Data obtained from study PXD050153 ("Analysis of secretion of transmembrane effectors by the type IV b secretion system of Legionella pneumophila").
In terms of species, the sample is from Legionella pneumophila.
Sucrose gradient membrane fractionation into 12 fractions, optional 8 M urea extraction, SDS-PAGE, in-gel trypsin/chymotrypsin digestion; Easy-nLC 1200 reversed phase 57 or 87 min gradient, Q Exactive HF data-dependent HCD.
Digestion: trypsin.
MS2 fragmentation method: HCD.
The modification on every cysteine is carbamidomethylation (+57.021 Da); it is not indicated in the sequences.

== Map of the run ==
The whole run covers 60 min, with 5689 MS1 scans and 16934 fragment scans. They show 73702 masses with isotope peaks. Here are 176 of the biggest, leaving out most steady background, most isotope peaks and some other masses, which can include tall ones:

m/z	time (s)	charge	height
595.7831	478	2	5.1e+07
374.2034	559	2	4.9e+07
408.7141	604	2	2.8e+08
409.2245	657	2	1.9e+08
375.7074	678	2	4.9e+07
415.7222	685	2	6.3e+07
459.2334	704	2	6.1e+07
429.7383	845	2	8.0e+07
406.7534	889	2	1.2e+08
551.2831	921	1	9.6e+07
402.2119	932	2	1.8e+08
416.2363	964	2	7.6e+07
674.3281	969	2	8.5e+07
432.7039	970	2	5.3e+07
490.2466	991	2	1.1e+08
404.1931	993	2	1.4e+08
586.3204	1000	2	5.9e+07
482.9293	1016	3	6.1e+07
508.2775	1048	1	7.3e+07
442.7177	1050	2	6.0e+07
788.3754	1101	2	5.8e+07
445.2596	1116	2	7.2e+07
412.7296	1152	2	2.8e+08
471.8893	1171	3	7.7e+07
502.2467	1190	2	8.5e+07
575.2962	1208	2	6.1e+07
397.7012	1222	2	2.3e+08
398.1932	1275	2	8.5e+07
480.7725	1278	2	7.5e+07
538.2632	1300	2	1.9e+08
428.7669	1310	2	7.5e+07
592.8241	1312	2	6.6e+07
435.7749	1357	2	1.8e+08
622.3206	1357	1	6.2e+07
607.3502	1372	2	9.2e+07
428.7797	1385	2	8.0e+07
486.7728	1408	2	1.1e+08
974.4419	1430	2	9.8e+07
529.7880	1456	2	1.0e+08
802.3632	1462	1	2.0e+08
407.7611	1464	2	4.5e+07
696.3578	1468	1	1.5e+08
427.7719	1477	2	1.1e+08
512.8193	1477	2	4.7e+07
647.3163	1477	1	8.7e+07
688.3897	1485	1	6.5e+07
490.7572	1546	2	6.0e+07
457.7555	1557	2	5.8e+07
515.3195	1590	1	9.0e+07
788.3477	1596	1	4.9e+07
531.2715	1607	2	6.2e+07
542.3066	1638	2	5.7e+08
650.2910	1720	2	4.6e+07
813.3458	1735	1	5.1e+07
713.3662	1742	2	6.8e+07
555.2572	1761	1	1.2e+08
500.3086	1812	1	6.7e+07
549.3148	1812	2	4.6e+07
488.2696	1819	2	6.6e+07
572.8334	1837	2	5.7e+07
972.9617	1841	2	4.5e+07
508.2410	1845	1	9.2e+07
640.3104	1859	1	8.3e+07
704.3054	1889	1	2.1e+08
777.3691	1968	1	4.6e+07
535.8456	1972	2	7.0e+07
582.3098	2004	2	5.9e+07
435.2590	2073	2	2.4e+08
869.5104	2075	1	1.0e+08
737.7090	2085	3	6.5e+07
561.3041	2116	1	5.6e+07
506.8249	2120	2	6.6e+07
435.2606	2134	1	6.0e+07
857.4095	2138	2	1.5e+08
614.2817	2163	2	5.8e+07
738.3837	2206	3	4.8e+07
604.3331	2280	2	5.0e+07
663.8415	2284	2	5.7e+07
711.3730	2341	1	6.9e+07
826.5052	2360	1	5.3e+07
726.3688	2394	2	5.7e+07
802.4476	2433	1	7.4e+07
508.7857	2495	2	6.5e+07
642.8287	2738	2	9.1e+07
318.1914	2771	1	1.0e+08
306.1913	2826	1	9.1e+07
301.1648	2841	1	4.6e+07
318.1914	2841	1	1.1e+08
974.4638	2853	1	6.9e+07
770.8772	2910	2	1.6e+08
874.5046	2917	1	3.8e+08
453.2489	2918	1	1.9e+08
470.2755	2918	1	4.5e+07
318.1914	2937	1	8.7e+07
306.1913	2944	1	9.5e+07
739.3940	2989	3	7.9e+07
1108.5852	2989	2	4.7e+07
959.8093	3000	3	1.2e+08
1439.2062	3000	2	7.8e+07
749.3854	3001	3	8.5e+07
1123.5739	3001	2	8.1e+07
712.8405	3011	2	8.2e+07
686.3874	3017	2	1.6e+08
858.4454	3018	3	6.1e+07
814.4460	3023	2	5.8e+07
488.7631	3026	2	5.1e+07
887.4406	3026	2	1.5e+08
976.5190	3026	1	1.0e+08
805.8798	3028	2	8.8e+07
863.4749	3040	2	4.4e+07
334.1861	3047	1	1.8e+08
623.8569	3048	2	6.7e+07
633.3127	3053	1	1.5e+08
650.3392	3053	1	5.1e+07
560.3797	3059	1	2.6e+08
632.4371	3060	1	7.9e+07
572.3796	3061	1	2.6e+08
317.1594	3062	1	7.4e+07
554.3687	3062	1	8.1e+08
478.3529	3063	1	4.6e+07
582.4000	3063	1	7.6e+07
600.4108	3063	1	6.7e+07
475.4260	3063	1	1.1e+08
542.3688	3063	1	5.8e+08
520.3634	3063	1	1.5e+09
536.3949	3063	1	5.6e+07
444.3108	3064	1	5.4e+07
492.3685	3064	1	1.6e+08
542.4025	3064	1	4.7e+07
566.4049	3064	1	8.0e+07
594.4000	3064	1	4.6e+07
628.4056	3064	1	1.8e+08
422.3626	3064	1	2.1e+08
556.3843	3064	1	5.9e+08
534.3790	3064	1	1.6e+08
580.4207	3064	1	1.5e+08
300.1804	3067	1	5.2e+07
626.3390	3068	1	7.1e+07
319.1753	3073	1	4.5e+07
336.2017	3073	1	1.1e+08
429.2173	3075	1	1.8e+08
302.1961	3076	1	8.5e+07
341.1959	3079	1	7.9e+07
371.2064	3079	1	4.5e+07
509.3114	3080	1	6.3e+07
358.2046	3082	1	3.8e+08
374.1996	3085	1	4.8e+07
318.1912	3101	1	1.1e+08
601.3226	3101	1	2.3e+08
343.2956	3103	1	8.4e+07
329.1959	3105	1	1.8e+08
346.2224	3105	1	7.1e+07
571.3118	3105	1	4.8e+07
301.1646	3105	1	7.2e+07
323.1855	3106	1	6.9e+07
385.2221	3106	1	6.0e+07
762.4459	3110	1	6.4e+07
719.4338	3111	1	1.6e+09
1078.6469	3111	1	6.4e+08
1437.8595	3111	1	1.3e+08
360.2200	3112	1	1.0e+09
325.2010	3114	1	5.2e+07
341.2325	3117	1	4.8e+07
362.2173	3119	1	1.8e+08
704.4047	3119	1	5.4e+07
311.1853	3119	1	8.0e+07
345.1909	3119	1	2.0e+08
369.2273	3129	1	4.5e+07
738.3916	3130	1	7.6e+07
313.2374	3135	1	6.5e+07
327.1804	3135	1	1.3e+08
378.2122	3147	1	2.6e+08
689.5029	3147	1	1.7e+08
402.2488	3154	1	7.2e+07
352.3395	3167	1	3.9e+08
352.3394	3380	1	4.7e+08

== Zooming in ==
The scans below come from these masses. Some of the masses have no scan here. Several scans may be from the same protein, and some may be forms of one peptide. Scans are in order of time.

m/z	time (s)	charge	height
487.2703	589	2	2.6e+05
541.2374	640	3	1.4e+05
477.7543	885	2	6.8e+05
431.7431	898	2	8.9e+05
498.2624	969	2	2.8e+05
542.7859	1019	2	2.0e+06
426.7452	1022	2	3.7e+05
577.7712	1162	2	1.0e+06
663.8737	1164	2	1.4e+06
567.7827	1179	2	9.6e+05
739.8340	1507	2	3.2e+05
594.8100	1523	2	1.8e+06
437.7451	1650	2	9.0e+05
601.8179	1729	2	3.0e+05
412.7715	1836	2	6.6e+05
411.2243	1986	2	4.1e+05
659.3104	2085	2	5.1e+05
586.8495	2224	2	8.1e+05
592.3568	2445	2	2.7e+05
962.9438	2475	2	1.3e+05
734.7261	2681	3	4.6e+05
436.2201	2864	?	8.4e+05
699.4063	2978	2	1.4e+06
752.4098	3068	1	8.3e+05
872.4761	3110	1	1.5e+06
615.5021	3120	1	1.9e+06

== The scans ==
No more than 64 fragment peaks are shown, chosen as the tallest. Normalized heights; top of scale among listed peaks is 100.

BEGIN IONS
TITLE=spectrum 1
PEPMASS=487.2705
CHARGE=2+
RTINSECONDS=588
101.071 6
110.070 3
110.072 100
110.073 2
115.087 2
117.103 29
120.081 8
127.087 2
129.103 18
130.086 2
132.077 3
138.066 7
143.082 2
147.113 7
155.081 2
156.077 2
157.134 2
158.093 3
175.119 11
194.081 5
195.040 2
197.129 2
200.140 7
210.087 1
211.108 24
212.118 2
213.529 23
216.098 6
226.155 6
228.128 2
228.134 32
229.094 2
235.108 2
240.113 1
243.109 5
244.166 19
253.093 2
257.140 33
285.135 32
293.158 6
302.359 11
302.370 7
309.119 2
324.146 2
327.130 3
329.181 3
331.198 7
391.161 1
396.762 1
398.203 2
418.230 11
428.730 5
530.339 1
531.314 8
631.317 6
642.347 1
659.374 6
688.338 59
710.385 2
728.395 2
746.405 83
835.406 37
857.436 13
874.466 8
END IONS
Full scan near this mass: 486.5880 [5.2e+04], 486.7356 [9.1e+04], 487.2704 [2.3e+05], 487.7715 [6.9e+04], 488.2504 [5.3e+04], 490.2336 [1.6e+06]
Peak identities: 147.113 -> y_1 | 244.166 -> y_2 | 331.198 -> y_3 | 418.230 -> y_4 | 531.314 -> y_5 | 659.374 -> y_6 | 746.405 -> y_7 | 874.466 -> y_8 | 228.134 -> b_2 | 129.103 -> y_1-H2O | 130.086 -> y_1-NH3 | 226.155 -> y_2-H2O | 642.347 -> y_6-NH3 | 728.395 -> y_7-H2O | 857.436 -> y_8-NH3 | 428.730 -> y_8-H2O++ | 211.108 -> b_2-NH3 | 200.140 -> a_2 | 329.181 -> internal-SQI | 101.071 -> immonium Q
Potential peptides:
- VQSQISSPK	0.99
Protein: Dot/Icm secretion system substrate (NCTC12000_01122, A0A378KBL7)

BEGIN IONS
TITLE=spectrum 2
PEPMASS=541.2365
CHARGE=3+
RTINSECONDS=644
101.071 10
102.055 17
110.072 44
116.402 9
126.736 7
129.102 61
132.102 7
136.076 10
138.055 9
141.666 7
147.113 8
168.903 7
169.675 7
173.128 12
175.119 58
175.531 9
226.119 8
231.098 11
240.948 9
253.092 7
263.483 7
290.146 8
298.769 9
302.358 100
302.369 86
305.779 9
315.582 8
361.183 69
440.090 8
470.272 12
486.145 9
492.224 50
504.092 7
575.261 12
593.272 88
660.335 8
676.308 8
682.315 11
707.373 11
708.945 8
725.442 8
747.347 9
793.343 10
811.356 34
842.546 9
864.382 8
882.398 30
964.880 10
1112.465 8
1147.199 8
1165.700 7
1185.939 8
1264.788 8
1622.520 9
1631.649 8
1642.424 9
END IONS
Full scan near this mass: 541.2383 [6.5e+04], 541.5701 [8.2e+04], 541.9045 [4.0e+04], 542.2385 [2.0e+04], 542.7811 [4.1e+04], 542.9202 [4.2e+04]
Peak identities: 175.119 -> y_1 | 290.146 -> y_2 | 361.183 -> y_3 | 492.224 -> y_4 | 593.272 -> y_5 | 682.315 -> b_6 | 811.356 -> b_7 | 882.398 -> b_8 | 575.261 -> y_5-H2O | 676.308 -> y_6-CH4SO | 747.347 -> y_7-CH4SO | 793.343 -> b_7-H2O | 864.382 -> b_8-H2O | 1112.465 -> b_10-H2O | 173.128 -> a_2 | 231.098 -> internal-TE | 253.092 -> internal-HD | 101.071 -> immonium Q | 102.055 -> immonium E | 110.072 -> immonium H
Potential peptides:
- VTHDQTEAM(ox)TMADR	0.99
Protein: Sn-glycerol-3-phosphate ABC transporter ATP-binding protein UgpC (ugpC, A0A128ZK15)

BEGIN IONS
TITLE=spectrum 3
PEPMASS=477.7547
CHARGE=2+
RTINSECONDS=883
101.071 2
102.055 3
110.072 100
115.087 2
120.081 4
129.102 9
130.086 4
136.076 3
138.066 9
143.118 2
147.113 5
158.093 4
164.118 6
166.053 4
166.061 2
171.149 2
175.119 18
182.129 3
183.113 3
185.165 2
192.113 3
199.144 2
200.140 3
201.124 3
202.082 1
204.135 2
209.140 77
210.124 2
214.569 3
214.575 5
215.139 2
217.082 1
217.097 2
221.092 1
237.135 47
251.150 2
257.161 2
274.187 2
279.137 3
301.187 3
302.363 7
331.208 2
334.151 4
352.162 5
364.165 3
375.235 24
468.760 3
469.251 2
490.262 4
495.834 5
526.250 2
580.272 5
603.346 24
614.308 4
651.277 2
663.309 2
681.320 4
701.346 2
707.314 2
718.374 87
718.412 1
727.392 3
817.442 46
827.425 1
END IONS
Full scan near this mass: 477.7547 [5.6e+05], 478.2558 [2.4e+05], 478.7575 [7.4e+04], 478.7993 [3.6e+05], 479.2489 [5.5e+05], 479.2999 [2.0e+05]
Peak identities: 175.119 -> y_1 | 274.187 -> y_2 | 375.235 -> y_3 | 490.262 -> y_4 | 603.346 -> y_5 | 718.374 -> y_6 | 817.442 -> y_7 | 237.135 -> b_2 | 352.162 -> b_3 | 580.272 -> b_5 | 681.320 -> b_6 | 158.093 -> y_1-NH3 | 257.161 -> y_2-NH3 | 701.346 -> y_6-NH3 | 334.151 -> b_3-H2O | 663.309 -> b_6-H2O | 209.140 -> a_2 | 183.113 -> internal-TV-H2O | 201.124 -> internal-TV | 217.082 -> internal-DT | 110.072 -> immonium H
Potential peptides:
- HVDLDTVR	0.99
Protein: Acyl-CoA desaturase (JBJ86_08145, A0AAN5T0T0)

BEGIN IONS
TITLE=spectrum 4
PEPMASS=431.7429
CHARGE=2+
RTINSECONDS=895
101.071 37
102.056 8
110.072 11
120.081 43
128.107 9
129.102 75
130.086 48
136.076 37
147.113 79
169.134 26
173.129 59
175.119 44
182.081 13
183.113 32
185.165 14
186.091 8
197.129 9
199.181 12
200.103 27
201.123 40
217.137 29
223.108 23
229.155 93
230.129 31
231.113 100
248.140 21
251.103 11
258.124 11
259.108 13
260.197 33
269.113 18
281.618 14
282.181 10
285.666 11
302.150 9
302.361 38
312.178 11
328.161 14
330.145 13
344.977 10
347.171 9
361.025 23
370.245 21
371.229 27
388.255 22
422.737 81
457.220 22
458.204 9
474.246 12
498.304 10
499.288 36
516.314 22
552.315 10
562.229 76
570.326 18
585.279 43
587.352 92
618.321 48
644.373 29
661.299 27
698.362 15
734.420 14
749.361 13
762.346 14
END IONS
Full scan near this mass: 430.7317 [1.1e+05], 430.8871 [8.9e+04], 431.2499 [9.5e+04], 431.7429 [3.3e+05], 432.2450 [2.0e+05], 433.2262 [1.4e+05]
Peak identities: 147.113 -> y_1 | 260.197 -> y_2 | 388.255 -> y_3 | 516.314 -> y_4 | 587.352 -> y_5 | 734.420 -> y_6 | 347.171 -> b_3 | 129.102 -> y_1-H2O | 130.086 -> y_1-NH3 | 370.245 -> y_3-H2O | 371.229 -> y_3-NH3 | 498.304 -> y_4-H2O | 499.288 -> y_4-NH3 | 570.326 -> y_5-NH3 | 285.666 -> y_5-NH3++ | 258.124 -> b_2-H2O | 259.108 -> b_2-NH3 | 330.145 -> b_3-NH3 | 457.220 -> b_4-H2O | 458.204 -> b_4-NH3 | 585.279 -> b_5-H2O | 698.362 -> b_6-H2O | 101.071 -> a_1 | 248.140 -> a_2 | 422.737 -> parent-H2O++ | 328.161 -> internal-AQQ | 120.081 -> immonium F
Potential peptides:
- QFAQQLK	0.99
Protein: Acyl-CoA desaturase (JBJ86_08145, A0AAN5T0T0)

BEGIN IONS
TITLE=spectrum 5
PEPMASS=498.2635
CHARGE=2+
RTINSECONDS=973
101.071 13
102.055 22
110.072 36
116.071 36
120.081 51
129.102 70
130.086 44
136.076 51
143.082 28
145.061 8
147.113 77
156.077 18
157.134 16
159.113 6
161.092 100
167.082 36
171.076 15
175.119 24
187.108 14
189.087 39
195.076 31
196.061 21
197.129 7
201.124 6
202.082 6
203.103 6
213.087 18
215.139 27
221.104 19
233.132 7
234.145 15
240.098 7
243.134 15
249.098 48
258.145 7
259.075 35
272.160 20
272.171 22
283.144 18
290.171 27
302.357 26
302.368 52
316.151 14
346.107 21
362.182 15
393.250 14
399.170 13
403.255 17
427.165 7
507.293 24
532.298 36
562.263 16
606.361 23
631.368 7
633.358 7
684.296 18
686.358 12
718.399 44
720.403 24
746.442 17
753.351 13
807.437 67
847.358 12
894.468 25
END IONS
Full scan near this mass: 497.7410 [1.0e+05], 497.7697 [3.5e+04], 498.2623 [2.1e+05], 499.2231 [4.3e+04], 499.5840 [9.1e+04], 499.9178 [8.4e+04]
Peak identities: 147.113 -> y_1 | 393.250 -> y_3 | 507.293 -> y_4 | 606.361 -> y_5 | 720.403 -> y_6 | 807.437 -> y_7 | 894.468 -> y_8 | 189.087 -> b_2 | 129.102 -> y_1-H2O | 130.086 -> y_1-NH3 | 171.076 -> b_2-H2O | 161.092 -> a_2 | 120.081 -> immonium F
Potential peptides:
- TSSNVNFVK	0.99
Protein: S1/P1 nuclease (JBK99_01845, A0AAN5PXX8)

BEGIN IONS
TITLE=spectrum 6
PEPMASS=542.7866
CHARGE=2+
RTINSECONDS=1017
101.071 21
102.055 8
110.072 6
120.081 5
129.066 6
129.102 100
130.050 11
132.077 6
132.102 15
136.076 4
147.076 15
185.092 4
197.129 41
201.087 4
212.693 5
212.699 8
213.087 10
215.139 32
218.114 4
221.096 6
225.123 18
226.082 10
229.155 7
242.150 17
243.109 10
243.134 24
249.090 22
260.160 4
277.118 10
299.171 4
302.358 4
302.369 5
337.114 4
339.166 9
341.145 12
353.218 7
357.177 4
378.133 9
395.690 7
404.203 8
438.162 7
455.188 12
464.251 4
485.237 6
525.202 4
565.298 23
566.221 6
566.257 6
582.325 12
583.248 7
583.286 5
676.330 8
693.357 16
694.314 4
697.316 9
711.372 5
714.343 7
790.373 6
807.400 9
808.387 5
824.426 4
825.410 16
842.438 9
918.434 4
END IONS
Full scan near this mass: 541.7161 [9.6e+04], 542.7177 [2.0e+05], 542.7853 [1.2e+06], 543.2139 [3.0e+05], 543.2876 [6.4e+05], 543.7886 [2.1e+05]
Peak identities: no assignments
Potential peptides: unassigned

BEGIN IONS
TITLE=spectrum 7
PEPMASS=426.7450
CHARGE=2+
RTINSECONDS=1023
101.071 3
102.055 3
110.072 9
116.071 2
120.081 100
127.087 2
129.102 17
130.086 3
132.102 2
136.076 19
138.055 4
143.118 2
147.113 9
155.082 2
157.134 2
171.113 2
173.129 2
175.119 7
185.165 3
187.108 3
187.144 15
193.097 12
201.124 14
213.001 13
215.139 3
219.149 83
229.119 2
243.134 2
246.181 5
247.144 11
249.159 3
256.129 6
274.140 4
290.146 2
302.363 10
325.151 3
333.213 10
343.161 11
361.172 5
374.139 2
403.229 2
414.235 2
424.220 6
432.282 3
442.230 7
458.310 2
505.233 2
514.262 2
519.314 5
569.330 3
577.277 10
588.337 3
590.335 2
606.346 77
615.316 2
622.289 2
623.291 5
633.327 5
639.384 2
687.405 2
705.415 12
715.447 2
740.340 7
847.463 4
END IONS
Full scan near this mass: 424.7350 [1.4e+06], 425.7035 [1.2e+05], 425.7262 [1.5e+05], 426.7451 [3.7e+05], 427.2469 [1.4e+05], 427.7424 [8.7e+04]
Peak identities: 147.113 -> y_1 | 246.181 -> y_2 | 333.213 -> y_3 | 432.282 -> y_4 | 519.314 -> y_5 | 606.346 -> y_6 | 705.415 -> y_7 | 247.144 -> b_2 | 129.102 -> y_1-H2O | 130.086 -> y_1-NH3 | 588.337 -> y_6-H2O | 687.405 -> y_7-H2O | 219.149 -> a_2 | 187.108 -> internal-VS | 256.129 -> internal-VSS-H2O | 274.140 -> internal-VSS | 361.172 -> internal-SSVS | 120.081 -> immonium F
Potential peptides:
- FVSSVSVK	0.99
Protein: Dot/Icm secretion system substrate (NCTC12000_01122, A0A378KBL7)

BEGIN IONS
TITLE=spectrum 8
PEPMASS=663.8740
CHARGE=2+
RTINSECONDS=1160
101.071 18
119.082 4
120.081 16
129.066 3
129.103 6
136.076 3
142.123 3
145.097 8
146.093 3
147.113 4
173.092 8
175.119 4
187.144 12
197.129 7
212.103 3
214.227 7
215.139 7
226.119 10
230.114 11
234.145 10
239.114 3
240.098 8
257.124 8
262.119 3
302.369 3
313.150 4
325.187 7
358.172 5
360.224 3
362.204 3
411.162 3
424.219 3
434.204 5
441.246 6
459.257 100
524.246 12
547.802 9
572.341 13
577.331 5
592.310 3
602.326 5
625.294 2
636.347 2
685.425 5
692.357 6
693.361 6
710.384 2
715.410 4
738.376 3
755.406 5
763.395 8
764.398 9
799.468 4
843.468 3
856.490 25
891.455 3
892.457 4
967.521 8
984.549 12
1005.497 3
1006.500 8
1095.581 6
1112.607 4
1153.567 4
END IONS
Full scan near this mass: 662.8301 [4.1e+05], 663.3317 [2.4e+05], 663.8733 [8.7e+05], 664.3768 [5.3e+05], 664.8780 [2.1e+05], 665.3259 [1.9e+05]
Peak identities: 147.113 -> y_1 | 234.145 -> y_2 | 362.204 -> y_3 | 459.257 -> y_4 | 572.341 -> y_5 | 685.425 -> y_6 | 799.468 -> y_7 | 856.490 -> y_8 | 984.549 -> y_9 | 1112.607 -> y_10 | 215.139 -> b_2 | 755.406 -> b_7 | 129.103 -> y_1-H2O | 441.246 -> y_4-H2O | 967.521 -> y_9-NH3 | 1095.581 -> y_10-NH3 | 547.802 -> y_10-H2O++ | 197.129 -> b_2-H2O | 325.187 -> b_3-H2O | 625.294 -> b_6-NH3 | 738.376 -> b_7-NH3 | 187.144 -> a_2 | 212.103 -> internal-TQ-H2O | 226.119 -> internal-PQ | 230.114 -> internal-TQ | 257.124 -> internal-QQ | 313.150 -> internal-PQS | 358.172 -> internal-TQQ | 101.071 -> immonium Q
Potential peptides:
- ITQQGNLLPQSK	0.99
Protein: Outer membrane protein assembly factor BamE (I8Y58_001268, A0AAN5R4S1)

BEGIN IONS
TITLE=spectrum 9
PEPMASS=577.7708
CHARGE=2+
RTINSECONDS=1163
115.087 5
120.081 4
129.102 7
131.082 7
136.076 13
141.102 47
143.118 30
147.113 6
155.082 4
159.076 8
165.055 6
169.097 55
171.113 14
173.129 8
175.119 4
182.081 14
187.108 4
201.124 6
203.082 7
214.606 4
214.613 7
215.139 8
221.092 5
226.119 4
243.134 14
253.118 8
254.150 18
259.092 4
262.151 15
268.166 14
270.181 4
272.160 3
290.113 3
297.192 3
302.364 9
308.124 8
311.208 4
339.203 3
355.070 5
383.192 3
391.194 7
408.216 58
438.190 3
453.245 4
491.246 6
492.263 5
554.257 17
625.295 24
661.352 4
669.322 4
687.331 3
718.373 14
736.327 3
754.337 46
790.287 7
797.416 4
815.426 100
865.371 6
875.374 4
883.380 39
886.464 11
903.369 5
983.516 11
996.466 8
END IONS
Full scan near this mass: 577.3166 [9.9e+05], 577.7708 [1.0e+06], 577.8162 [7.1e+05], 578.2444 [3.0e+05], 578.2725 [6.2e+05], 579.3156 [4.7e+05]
Peak identities: 175.119 -> y_1 | 262.151 -> y_2 | 391.194 -> y_3 | 554.257 -> y_4 | 625.295 -> y_5 | 754.337 -> y_6 | 883.380 -> y_7 | 996.466 -> y_8 | 159.076 -> b_2 | 272.160 -> b_3 | 736.327 -> y_6-H2O | 865.371 -> y_7-H2O | 254.150 -> b_3-H2O | 383.192 -> b_4-H2O | 875.374 -> b_8-H2O | 131.082 -> a_2 | 136.076 -> immonium Y
Potential peptides:
- ASLEEAYESR	0.99
Protein: Multidrug efflux MFS outer membrane protein (RND family) (lpg0662, Q5ZXR9)
Probable second peptide in the scan: GLPAPGGIQSEK [z=2] - 147.113 -> y_1 | 171.113 -> b_2 | 268.166 -> b_3 | 339.203 -> b_4 | 491.246 -> y_4 | 661.352 -> y_6 | 718.373 -> y_7 | 815.426 -> y_8 | 886.464 -> y_9 | 983.516 -> y_10

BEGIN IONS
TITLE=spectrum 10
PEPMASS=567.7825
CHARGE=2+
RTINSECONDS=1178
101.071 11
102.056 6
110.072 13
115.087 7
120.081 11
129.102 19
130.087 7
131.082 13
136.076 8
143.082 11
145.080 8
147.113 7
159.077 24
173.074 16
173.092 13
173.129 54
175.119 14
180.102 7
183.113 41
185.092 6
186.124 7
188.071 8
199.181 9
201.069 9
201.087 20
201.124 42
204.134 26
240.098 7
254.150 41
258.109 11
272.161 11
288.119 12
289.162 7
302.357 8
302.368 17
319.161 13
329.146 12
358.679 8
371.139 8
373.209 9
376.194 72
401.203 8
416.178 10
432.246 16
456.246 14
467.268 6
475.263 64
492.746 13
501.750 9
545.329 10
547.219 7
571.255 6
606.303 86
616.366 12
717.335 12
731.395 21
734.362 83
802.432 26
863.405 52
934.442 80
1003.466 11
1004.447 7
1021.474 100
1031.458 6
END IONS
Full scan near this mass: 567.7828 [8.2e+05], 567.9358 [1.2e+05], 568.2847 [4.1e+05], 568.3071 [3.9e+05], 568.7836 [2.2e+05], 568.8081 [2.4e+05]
Peak identities: 175.119 -> y_1 | 289.162 -> y_2 | 376.194 -> y_3 | 475.263 -> y_4 | 606.303 -> y_5 | 734.362 -> y_6 | 863.405 -> y_7 | 934.442 -> y_8 | 1021.474 -> y_9 | 201.124 -> b_2 | 272.161 -> b_3 | 401.203 -> b_4 | 717.335 -> y_6-NH3 | 358.679 -> y_6-H2O++ | 1003.466 -> y_9-H2O | 1004.447 -> y_9-NH3 | 183.113 -> b_2-H2O | 254.150 -> b_3-H2O | 173.129 -> a_2 | 373.209 -> a_4 | 131.082 -> internal-SA-CO | 159.077 -> internal-SA | 173.092 -> internal-AE-CO | 201.087 -> internal-AE | 240.098 -> internal-EQ-H2O | 258.109 -> internal-EQ | 288.119 -> internal-SAE | 329.146 -> internal-AEQ | 416.178 -> internal-SAEQ | 101.071 -> immonium Q | 102.056 -> immonium E
Potential peptides:
- ISAEQMVSNR	0.99
Protein: Sn-glycerol-3-phosphate ABC transporter ATP-binding protein UgpC (ugpC, A0A128ZK15)

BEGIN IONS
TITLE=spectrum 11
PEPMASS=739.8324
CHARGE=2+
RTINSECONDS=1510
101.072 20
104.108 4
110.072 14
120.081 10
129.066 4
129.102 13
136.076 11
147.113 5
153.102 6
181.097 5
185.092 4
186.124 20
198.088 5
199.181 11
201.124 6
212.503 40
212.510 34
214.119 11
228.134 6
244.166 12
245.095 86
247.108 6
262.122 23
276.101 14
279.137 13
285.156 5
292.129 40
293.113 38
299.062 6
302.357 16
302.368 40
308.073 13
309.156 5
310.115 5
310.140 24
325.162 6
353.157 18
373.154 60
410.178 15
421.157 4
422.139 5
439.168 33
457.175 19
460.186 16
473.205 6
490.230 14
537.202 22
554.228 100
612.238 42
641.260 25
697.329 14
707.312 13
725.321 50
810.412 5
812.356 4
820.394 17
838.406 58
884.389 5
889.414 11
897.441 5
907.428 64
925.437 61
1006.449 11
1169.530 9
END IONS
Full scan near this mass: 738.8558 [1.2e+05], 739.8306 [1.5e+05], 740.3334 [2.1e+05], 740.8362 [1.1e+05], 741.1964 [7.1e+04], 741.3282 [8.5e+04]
Peak identities: 310.140 -> y_2 | 457.175 -> y_3 | 554.228 -> y_4 | 641.260 -> y_5 | 353.157 -> b_4 | 410.178 -> b_5 | 612.238 -> b_7 | 725.321 -> b_8 | 838.406 -> b_9 | 925.437 -> b_10 | 1169.530 -> b_12 | 292.129 -> y_2-H2O | 293.113 -> y_2-NH3 | 439.168 -> y_3-H2O | 490.230 -> y_4-CH4SO | 537.202 -> y_4-NH3 | 198.088 -> b_3-H2O | 707.312 -> b_8-H2O | 820.394 -> b_9-H2O | 907.428 -> b_10-H2O | 325.162 -> a_4 | 697.329 -> a_8 | 810.412 -> a_9 | 897.441 -> a_10 | 129.066 -> internal-AG | 185.092 -> internal-SP | 201.124 -> internal-LS | 245.095 -> internal-PM(ox) | 276.101 -> internal-M(ox)Q | 373.154 -> internal-PM(ox)Q | 460.186 -> internal-SPM(ox)Q | 101.072 -> immonium Q | 110.072 -> immonium H | 136.076 -> immonium Y
Potential peptides:
- SAGHGSDILSPM(ox)QY	0.99
Protein: Sulfatase-like hydrolase/transferase (JBJ86_15525, A0AAN5T2Z3)

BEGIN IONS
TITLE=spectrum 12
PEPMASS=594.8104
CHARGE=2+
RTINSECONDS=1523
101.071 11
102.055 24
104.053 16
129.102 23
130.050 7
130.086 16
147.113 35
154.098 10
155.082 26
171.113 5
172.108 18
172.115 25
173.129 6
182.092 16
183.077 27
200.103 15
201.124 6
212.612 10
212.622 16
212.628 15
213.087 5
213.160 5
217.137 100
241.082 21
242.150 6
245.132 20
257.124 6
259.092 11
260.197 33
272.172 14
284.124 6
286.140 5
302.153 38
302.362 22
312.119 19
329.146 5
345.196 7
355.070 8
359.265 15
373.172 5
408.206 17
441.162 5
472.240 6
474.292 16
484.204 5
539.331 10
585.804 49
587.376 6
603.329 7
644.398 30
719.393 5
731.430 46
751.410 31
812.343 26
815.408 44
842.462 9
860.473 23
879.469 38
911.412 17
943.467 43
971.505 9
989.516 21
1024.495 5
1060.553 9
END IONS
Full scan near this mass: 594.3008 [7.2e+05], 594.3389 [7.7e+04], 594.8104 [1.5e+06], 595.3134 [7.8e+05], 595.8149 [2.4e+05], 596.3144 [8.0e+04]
Peak identities: 147.113 -> y_1 | 260.197 -> y_2 | 359.265 -> y_3 | 474.292 -> y_4 | 587.376 -> y_5 | 644.398 -> y_6 | 731.430 -> y_7 | 860.473 -> y_8 | 989.516 -> y_9 | 1060.553 -> y_10 | 200.103 -> b_2 | 329.146 -> b_3 | 129.102 -> y_1-H2O | 130.086 -> y_1-NH3 | 842.462 -> y_8-H2O | 971.505 -> y_9-H2O | 182.092 -> b_2-H2O | 183.077 -> b_2-NH3 | 312.119 -> b_3-NH3 | 441.162 -> b_4-NH3 | 812.343 -> b_8-H2O | 911.412 -> b_9-H2O | 1024.495 -> b_10-H2O | 101.071 -> a_1 | 172.108 -> a_2 | 585.804 -> parent-H2O++ | 171.113 -> internal-GL | 213.160 -> internal-VL | 241.082 -> internal-EE-H2O | 259.092 -> internal-EE | 286.140 -> internal-GLD | 373.172 -> internal-SGLD | 102.055 -> immonium E
Potential peptides:
- QAEESGLDVLK	0.99
Protein: Acyl-CoA desaturase (JBJ86_08145, A0AAN5T0T0)

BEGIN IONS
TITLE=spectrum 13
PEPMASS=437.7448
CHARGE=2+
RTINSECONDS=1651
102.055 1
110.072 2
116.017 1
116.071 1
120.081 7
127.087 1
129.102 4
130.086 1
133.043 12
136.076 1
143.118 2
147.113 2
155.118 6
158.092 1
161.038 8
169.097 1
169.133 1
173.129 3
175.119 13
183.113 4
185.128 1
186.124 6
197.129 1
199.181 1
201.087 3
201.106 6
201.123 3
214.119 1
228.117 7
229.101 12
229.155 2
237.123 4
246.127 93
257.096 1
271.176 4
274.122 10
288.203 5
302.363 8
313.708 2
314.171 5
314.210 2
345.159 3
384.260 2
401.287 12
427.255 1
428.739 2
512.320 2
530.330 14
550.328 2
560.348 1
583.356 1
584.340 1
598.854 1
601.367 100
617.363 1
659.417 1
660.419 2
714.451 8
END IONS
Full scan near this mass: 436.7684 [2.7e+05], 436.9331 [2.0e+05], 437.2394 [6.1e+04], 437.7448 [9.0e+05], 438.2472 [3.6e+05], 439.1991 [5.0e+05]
Peak identities: 175.119 -> y_1 | 288.203 -> y_2 | 401.287 -> y_3 | 530.330 -> y_4 | 601.367 -> y_5 | 274.122 -> b_2 | 345.159 -> b_3 | 158.092 -> y_1-NH3 | 271.176 -> y_2-NH3 | 384.260 -> y_3-NH3 | 512.320 -> y_4-H2O | 583.356 -> y_5-H2O | 584.340 -> y_5-NH3 | 246.127 -> a_2 | 428.739 -> parent-H2O++ | 201.087 -> internal-AE | 314.171 -> internal-AEL | 427.255 -> internal-AELL | 102.055 -> immonium E | 133.043 -> immonium C(cam)
Potential peptides:
- LCAELLR	0.90
- CLAELLR	0.05
The order of two neighbouring residues is in doubt.
Protein: GTPase Era (era, A0AAN5T060)

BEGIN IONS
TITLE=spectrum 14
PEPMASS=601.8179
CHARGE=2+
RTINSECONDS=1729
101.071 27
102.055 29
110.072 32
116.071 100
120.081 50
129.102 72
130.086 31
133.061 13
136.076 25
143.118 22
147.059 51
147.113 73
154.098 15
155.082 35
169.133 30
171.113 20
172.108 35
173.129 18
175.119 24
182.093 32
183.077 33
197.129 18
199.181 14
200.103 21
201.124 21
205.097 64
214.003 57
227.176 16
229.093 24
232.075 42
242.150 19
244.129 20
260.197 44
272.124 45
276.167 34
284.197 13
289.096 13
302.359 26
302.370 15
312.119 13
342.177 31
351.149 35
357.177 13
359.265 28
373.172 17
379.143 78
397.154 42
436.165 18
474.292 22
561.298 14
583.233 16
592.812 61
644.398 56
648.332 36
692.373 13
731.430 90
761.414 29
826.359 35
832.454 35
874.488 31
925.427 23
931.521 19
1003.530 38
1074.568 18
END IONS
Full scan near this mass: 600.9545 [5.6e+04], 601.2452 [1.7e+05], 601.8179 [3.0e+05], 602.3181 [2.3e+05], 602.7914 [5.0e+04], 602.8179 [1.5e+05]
Compared with scan 12, this peptide measures about 14.02 Da heavier. Shared peaks include scan 12's b_2, y_1, y_2, y_3, y_4, y_6 and y_7. Shifted by that mass: scan 12's y_8 to 874.488, y_9 to 1003.530, y_10 to 1074.568.
Peak identities: 147.113 -> y_1 | 260.197 -> y_2 | 359.265 -> y_3 | 474.292 -> y_4 | 644.398 -> y_6 | 731.430 -> y_7 | 874.488 -> y_8 | 1003.530 -> y_9 | 1074.568 -> y_10 | 200.103 -> b_2 | 129.102 -> y_1-H2O | 130.086 -> y_1-NH3 | 182.093 -> b_2-H2O | 183.077 -> b_2-NH3 | 312.119 -> b_3-NH3 | 826.359 -> b_8-H2O | 925.427 -> b_9-H2O | 101.071 -> a_1 | 172.108 -> a_2 | 592.812 -> parent-H2O++ | 373.172 -> internal-SGLD | 102.055 -> immonium E
Potential peptides:
- QAEE(me)SGLDVLK	0.90
Protein: Acyl-CoA desaturase (JBJ86_08145, A0AAN5T0T0)

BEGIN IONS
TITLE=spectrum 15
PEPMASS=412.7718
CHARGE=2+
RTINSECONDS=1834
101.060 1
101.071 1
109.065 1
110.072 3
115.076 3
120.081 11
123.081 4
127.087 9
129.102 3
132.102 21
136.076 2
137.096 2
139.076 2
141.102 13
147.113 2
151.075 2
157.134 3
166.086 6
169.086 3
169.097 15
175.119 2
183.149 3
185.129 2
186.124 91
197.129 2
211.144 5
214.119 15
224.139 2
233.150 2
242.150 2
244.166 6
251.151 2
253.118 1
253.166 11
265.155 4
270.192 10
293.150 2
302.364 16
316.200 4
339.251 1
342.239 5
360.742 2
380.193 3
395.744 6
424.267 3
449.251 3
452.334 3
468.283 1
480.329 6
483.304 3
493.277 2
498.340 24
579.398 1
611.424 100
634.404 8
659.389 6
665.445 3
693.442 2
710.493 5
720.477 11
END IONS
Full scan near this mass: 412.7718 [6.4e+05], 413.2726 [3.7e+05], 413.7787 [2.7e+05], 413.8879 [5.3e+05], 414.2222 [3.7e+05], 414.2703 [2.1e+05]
Peak identities: 132.102 -> y_1 | 342.239 -> y_3 | 498.340 -> y_4 | 611.424 -> y_5 | 710.493 -> y_6 | 214.119 -> b_2 | 483.304 -> b_4 | 693.442 -> b_6 | 480.329 -> y_4-H2O | 233.150 -> b_4-H2O++ | 186.124 -> a_2 | 665.445 -> a_6 | 183.149 -> internal-PI-CO | 211.144 -> internal-PI | 270.192 -> internal-IR
Potential peptides:
- NVIRPIL	0.98
Protein: Acyl-CoA desaturase (JBJ86_08145, A0AAN5T0T0)

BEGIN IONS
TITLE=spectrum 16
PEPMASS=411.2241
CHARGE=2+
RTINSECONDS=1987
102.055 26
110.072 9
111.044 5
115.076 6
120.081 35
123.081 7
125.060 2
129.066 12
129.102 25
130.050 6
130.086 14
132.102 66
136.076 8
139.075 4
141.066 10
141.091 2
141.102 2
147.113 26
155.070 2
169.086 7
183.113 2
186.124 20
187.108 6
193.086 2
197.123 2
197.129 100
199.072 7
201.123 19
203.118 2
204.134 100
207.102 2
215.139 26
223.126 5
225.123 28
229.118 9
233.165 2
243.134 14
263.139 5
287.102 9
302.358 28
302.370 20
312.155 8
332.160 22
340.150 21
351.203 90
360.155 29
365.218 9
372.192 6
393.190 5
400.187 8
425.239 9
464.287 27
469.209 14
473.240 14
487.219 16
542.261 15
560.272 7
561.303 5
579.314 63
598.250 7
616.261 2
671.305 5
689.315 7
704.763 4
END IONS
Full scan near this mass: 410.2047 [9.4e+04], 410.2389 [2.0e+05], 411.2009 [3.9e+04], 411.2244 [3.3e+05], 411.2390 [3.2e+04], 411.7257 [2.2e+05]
Peak identities: 147.113 -> y_1 | 204.134 -> y_2 | 351.203 -> y_3 | 464.287 -> y_4 | 579.314 -> y_5 | 243.134 -> b_2 | 129.102 -> y_1-H2O | 130.086 -> y_1-NH3 | 186.124 -> y_2-H2O | 187.108 -> y_2-NH3 | 561.303 -> y_5-H2O | 225.123 -> b_2-H2O | 340.150 -> b_3-H2O | 102.055 -> a_1 | 215.139 -> a_2 | 201.123 -> internal-LD-CO | 229.118 -> internal-LD | 120.081 -> immonium F
Potential peptides:
- ELDLFGK	0.99
Protein: Multidrug efflux MFS outer membrane protein (RND family) (lpg0662, Q5ZXR9)

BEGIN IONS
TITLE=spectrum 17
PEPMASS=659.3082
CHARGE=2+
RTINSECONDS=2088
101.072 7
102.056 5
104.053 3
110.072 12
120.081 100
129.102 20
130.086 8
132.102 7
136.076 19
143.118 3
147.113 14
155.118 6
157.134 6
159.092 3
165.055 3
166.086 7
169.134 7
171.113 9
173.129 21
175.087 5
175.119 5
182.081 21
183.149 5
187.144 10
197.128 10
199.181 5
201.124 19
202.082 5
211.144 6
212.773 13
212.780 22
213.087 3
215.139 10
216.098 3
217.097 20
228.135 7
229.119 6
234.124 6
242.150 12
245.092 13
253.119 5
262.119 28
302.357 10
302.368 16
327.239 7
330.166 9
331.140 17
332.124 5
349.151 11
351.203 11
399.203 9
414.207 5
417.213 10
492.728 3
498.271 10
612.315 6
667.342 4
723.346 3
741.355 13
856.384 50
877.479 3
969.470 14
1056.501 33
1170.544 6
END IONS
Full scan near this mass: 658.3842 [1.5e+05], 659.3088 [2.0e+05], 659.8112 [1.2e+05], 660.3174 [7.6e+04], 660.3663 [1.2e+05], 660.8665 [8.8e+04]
Peak identities: 147.113 -> y_1 | 351.203 -> y_3 | 498.271 -> y_4 | 612.315 -> y_5 | 741.355 -> y_6 | 856.384 -> y_7 | 969.470 -> y_8 | 1056.501 -> y_9 | 1170.544 -> y_10 | 262.119 -> b_2 | 349.151 -> b_3 | 129.102 -> y_1-H2O | 130.086 -> y_1-NH3 | 723.346 -> y_6-H2O | 245.092 -> b_2-NH3 | 331.140 -> b_3-H2O | 332.124 -> b_3-NH3 | 234.124 -> a_2 | 173.129 -> internal-SI-CO | 201.124 -> internal-SI | 202.082 -> internal-NS | 229.119 -> internal-ID | 102.056 -> immonium E | 120.081 -> immonium F
Potential peptides:
- FNSIDENFGFK	0.99
Protein: Sulfatase-like hydrolase/transferase (JBJ86_15525, A0AAN5T2Z3)

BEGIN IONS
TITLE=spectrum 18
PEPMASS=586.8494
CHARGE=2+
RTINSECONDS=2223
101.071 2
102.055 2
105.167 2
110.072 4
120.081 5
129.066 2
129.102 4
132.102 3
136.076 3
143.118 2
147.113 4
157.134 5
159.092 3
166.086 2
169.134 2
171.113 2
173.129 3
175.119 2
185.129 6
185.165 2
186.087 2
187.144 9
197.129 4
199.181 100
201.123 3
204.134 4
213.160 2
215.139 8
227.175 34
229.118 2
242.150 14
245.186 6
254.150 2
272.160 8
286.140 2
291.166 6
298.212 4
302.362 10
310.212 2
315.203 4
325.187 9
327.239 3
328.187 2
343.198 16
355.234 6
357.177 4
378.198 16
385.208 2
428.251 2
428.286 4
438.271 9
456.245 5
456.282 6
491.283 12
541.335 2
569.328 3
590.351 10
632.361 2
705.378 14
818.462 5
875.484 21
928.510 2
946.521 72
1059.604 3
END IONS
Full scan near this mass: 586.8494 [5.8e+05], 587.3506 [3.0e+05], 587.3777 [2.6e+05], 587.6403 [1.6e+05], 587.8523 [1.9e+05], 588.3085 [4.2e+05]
Peak identities: 147.113 -> y_1 | 204.134 -> y_2 | 291.166 -> y_3 | 378.198 -> y_4 | 491.283 -> y_5 | 590.351 -> y_6 | 705.378 -> y_7 | 818.462 -> y_8 | 875.484 -> y_9 | 946.521 -> y_10 | 1059.604 -> y_11 | 227.175 -> b_2 | 298.212 -> b_3 | 355.234 -> b_4 | 129.102 -> y_1-H2O | 928.510 -> y_10-H2O | 199.181 -> a_2 | 327.239 -> a_4 | 101.071 -> internal-AG-CO | 129.066 -> internal-AG | 143.118 -> internal-GL-CO | 157.134 -> internal-IA-CO | 171.113 -> internal-GL | 173.129 -> internal-LS-CO | 185.129 -> internal-IA | 185.165 -> internal-VL-CO | 201.123 -> internal-LS | 213.160 -> internal-VL | 229.118 -> internal-LD | 242.150 -> internal-IAG | 286.140 -> internal-GLD | 328.187 -> internal-LDV | 357.177 -> internal-AGLD | 385.208 -> internal-GLDV
Potential peptides:
- LIAGLDVLSSGK	0.99
Protein: Sn-glycerol-3-phosphate ABC transporter ATP-binding protein UgpC (ugpC, A0A128ZK15)

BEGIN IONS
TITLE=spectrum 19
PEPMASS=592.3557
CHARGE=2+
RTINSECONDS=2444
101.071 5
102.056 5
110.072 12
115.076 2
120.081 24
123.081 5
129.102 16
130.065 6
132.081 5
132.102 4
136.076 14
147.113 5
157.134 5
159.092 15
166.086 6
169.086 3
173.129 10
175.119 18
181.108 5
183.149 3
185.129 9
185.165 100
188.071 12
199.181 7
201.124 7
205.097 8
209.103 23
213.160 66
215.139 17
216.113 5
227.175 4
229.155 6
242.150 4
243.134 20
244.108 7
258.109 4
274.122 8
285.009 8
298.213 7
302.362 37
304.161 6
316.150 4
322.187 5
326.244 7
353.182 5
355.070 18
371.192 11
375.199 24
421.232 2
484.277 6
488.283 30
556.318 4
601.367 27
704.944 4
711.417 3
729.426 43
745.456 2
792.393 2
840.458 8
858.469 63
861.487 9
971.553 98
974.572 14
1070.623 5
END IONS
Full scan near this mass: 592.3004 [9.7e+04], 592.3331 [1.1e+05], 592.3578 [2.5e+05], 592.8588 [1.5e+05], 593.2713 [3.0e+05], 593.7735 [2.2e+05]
Peak identities: 175.119 -> y_1 | 304.161 -> y_2 | 375.199 -> y_3 | 488.283 -> y_4 | 601.367 -> y_5 | 729.426 -> y_6 | 858.469 -> y_7 | 971.553 -> y_8 | 1070.623 -> y_9 | 213.160 -> b_2 | 326.244 -> b_3 | 711.417 -> y_6-H2O | 840.458 -> y_7-H2O | 185.165 -> a_2 | 157.134 -> internal-IA-CO | 185.129 -> internal-IA | 199.181 -> internal-LI-CO | 215.139 -> internal-IE-CO | 227.175 -> internal-LI | 242.150 -> internal-QL | 243.134 -> internal-IE | 258.109 -> internal-EQ | 298.213 -> internal-LIA | 353.182 -> internal-IEQ-H2O | 371.192 -> internal-IEQ | 484.277 -> internal-IEQL | 101.071 -> immonium Q | 102.056 -> immonium E
Potential peptides:
- LVIEQLIAER	0.99
Protein: Cysteine--tRNA ligase (cysS, Q5ZVY1)

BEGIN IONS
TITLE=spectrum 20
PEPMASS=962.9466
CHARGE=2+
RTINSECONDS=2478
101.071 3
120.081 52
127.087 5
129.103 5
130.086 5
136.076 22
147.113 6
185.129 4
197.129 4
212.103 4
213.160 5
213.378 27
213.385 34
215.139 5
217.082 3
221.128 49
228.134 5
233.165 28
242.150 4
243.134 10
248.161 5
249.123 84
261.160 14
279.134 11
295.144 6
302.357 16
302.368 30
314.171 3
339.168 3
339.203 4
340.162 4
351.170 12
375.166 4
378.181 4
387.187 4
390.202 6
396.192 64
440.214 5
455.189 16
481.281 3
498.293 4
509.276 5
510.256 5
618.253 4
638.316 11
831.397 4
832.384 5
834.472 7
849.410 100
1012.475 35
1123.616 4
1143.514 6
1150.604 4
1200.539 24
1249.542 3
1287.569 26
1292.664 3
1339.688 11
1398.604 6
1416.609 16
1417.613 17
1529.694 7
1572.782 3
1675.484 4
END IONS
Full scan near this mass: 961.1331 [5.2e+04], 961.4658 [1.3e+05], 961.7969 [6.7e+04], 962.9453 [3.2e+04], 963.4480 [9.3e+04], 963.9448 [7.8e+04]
Peak identities: 147.113 -> y_1 | 248.161 -> y_2 | 510.256 -> y_4 | 849.410 -> y_7 | 1012.475 -> y_8 | 1143.514 -> y_9 | 1200.539 -> y_10 | 1416.609 -> y_12 | 1529.694 -> y_13 | 249.123 -> b_2 | 396.192 -> b_3 | 509.276 -> b_4 | 638.316 -> b_5 | 1287.569 -> b_11 | 129.103 -> y_1-H2O | 130.086 -> y_1-NH3 | 831.397 -> y_7-H2O | 832.384 -> y_7-NH3 | 378.181 -> b_3-H2O | 1398.604 -> b_12-NH3 | 221.128 -> a_2 | 481.281 -> a_4 | 212.103 -> internal-PN | 215.139 -> internal-IE-CO | 217.082 -> internal-ES | 233.165 -> internal-FI-CO | 243.134 -> internal-IE | 261.160 -> internal-FI | 295.144 -> internal-FF | 340.162 -> internal-PNQ | 375.166 -> internal-YPN | 387.187 -> internal-IESG | 390.202 -> internal-FIE | 455.189 -> internal-PNQD | 101.071 -> immonium Q | 120.081 -> immonium F | 136.076 -> immonium Y | 1417.613 -> y_12 isotope
Potential peptides:
- TFFIESGMYPNQDFTK	0.99
Protein: Sulfatase-like hydrolase/transferase (JBJ86_15525, A0AAN5T2Z3)

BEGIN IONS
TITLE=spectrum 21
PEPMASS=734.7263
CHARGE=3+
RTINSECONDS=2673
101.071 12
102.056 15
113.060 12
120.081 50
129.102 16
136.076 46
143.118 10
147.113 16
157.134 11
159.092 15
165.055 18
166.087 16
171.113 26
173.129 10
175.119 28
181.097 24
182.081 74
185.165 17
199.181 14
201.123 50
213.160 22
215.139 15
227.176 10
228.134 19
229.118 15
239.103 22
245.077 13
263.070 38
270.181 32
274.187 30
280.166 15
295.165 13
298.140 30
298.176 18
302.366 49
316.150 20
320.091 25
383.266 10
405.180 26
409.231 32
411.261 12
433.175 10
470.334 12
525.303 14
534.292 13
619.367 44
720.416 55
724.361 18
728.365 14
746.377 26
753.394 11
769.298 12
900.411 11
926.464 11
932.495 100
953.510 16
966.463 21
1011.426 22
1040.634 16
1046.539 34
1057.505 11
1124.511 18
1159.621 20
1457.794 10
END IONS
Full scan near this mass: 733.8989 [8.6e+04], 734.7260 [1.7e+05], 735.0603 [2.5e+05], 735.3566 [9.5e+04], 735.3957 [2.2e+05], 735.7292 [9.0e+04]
Peak identities: 175.119 -> y_1 | 409.231 -> y_3 | 619.367 -> y_5 | 720.416 -> y_6 | 932.495 -> y_8 | 1046.539 -> y_9 | 1159.621 -> y_10 | 263.070 -> b_2 | 320.091 -> b_3 | 433.175 -> b_4 | 746.377 -> b_7 | 728.365 -> b_7-H2O | 926.464 -> b_9-H2O | 405.180 -> a_4 | 280.166 -> internal-PTV-H2O | 298.176 -> internal-PTV | 411.261 -> internal-SLLP | 525.303 -> internal-PTVLN
Potential peptides:
- M(ox)DGISLLPTVLNPDTPLPHR	0.99
Protein: Sulfatase-like hydrolase/transferase (JBJ86_15525, A0AAN5T2Z3)

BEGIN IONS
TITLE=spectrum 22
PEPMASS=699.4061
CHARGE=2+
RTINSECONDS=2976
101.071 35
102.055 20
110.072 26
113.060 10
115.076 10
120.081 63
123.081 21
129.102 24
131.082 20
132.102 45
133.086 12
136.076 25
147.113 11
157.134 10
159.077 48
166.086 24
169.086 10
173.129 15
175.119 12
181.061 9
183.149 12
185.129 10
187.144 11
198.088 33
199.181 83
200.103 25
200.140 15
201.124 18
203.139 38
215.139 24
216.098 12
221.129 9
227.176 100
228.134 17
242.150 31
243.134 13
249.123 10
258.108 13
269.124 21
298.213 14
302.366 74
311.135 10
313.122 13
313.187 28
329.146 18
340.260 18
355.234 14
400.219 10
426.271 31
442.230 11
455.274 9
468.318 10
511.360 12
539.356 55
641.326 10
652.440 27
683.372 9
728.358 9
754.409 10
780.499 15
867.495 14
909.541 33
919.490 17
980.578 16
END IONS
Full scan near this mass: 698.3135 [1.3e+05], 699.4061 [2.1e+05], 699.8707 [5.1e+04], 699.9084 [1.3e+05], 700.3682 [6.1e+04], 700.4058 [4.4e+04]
Peak identities: 132.102 -> y_1 | 203.139 -> y_2 | 227.176 -> b_2 | 340.260 -> b_3 | 468.318 -> b_4 | 539.356 -> b_5 | 652.440 -> b_6 | 780.499 -> b_7 | 909.541 -> b_8 | 980.578 -> b_9 | 185.129 -> y_2-H2O | 400.219 -> y_4-H2O | 728.358 -> y_7-H2O | 199.181 -> a_2 | 511.360 -> a_5 | 311.135 -> internal-QEA-H2O | 313.187 -> internal-LQA | 329.146 -> internal-QEA | 355.234 -> internal-ILQ | 426.271 -> internal-ILQA | 442.230 -> internal-ALQE | 101.071 -> immonium Q | 102.055 -> immonium E
Potential peptides:
- IILQALQEAQSAL	0.99
Protein: Multidrug efflux MFS outer membrane protein (RND family) (lpg0662, Q5ZXR9)

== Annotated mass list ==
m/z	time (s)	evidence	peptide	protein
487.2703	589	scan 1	VQSQISSPK	Dot/Icm secretion system substrate (A0A378KBL7)
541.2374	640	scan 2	VTHDQTEAM(ox)TMADR	ugpC
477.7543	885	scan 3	HVDLDTVR	Acyl-CoA desaturase (A0AAN5T0T0)
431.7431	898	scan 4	QFAQQLK	Acyl-CoA desaturase (A0AAN5T0T0)
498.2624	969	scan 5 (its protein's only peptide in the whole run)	TSSNVNFVK	S1/P1 nuclease (A0AAN5PXX8) (rests on one peptide)
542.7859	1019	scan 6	unknown	-
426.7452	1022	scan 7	FVSSVSVK	Dot/Icm secretion system substrate (A0A378KBL7)
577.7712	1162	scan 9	ASLEEAYESR	Multidrug efflux MFS outer membrane protein (RND family) (Q5ZXR9)
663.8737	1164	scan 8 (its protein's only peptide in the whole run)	ITQQGNLLPQSK	Outer membrane protein assembly factor BamE (A0AAN5R4S1) (rests on one peptide)
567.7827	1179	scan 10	ISAEQMVSNR	ugpC
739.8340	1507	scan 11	SAGHGSDILSPM(ox)QY	Sulfatase-like hydrolase/transferase (A0AAN5T2Z3)
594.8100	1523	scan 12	QAEESGLDVLK	Acyl-CoA desaturase (A0AAN5T0T0)
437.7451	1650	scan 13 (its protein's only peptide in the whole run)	LCAELLR	era (rests on one peptide)
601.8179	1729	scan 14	QAEE(me)SGLDVLK	Acyl-CoA desaturase (A0AAN5T0T0)
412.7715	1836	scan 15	NVIRPIL	Acyl-CoA desaturase (A0AAN5T0T0)
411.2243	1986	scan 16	ELDLFGK	Multidrug efflux MFS outer membrane protein (RND family) (Q5ZXR9)
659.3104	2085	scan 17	FNSIDENFGFK	Sulfatase-like hydrolase/transferase (A0AAN5T2Z3)
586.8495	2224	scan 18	LIAGLDVLSSGK	ugpC
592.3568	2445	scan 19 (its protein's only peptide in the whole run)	LVIEQLIAER	cysS (rests on one peptide)
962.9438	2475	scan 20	TFFIESGMYPNQDFTK	Sulfatase-like hydrolase/transferase (A0AAN5T2Z3)
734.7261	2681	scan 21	M(ox)DGISLLPTVLNPDTPLPHR	Sulfatase-like hydrolase/transferase (A0AAN5T2Z3)
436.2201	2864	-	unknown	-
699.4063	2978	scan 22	IILQALQEAQSAL	Multidrug efflux MFS outer membrane protein (RND family) (Q5ZXR9)
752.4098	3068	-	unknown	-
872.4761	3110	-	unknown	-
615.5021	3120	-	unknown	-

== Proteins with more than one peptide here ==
- Scans 1 and 7: 2 peptides of Dot/Icm secretion system substrate (NCTC12000_01122, A0A378KBL7). These scans cover residues 96-104 and 174-181 of its 413 residues.
- Scans 2, 10 and 18: 3 peptides of Sn-glycerol-3-phosphate ABC transporter ATP-binding protein UgpC (ugpC, A0A128ZK15). These scans cover residues 48-59, 190-203 and 327-336 of its 363 residues.
- Scans 3, 4, 12, 14 and 15: 4 peptides of Acyl-CoA desaturase (JBJ86_08145, A0AAN5T0T0). These scans cover residues 257-264, 280-286 and 369-386 of its 395 residues.
- Scans 9, 16 and 22: 3 peptides of Multidrug efflux MFS outer membrane protein (RND family) (lpg0662, Q5ZXR9). These scans cover residues 146-152, 162-171 and 385-397 of its 479 residues.
- Scans 11, 17, 20 and 21: 4 peptides of Sulfatase-like hydrolase/transferase (JBJ86_15525, A0AAN5T2Z3). These scans cover residues 280-290, 471-484 and 530-565 of its 665 residues.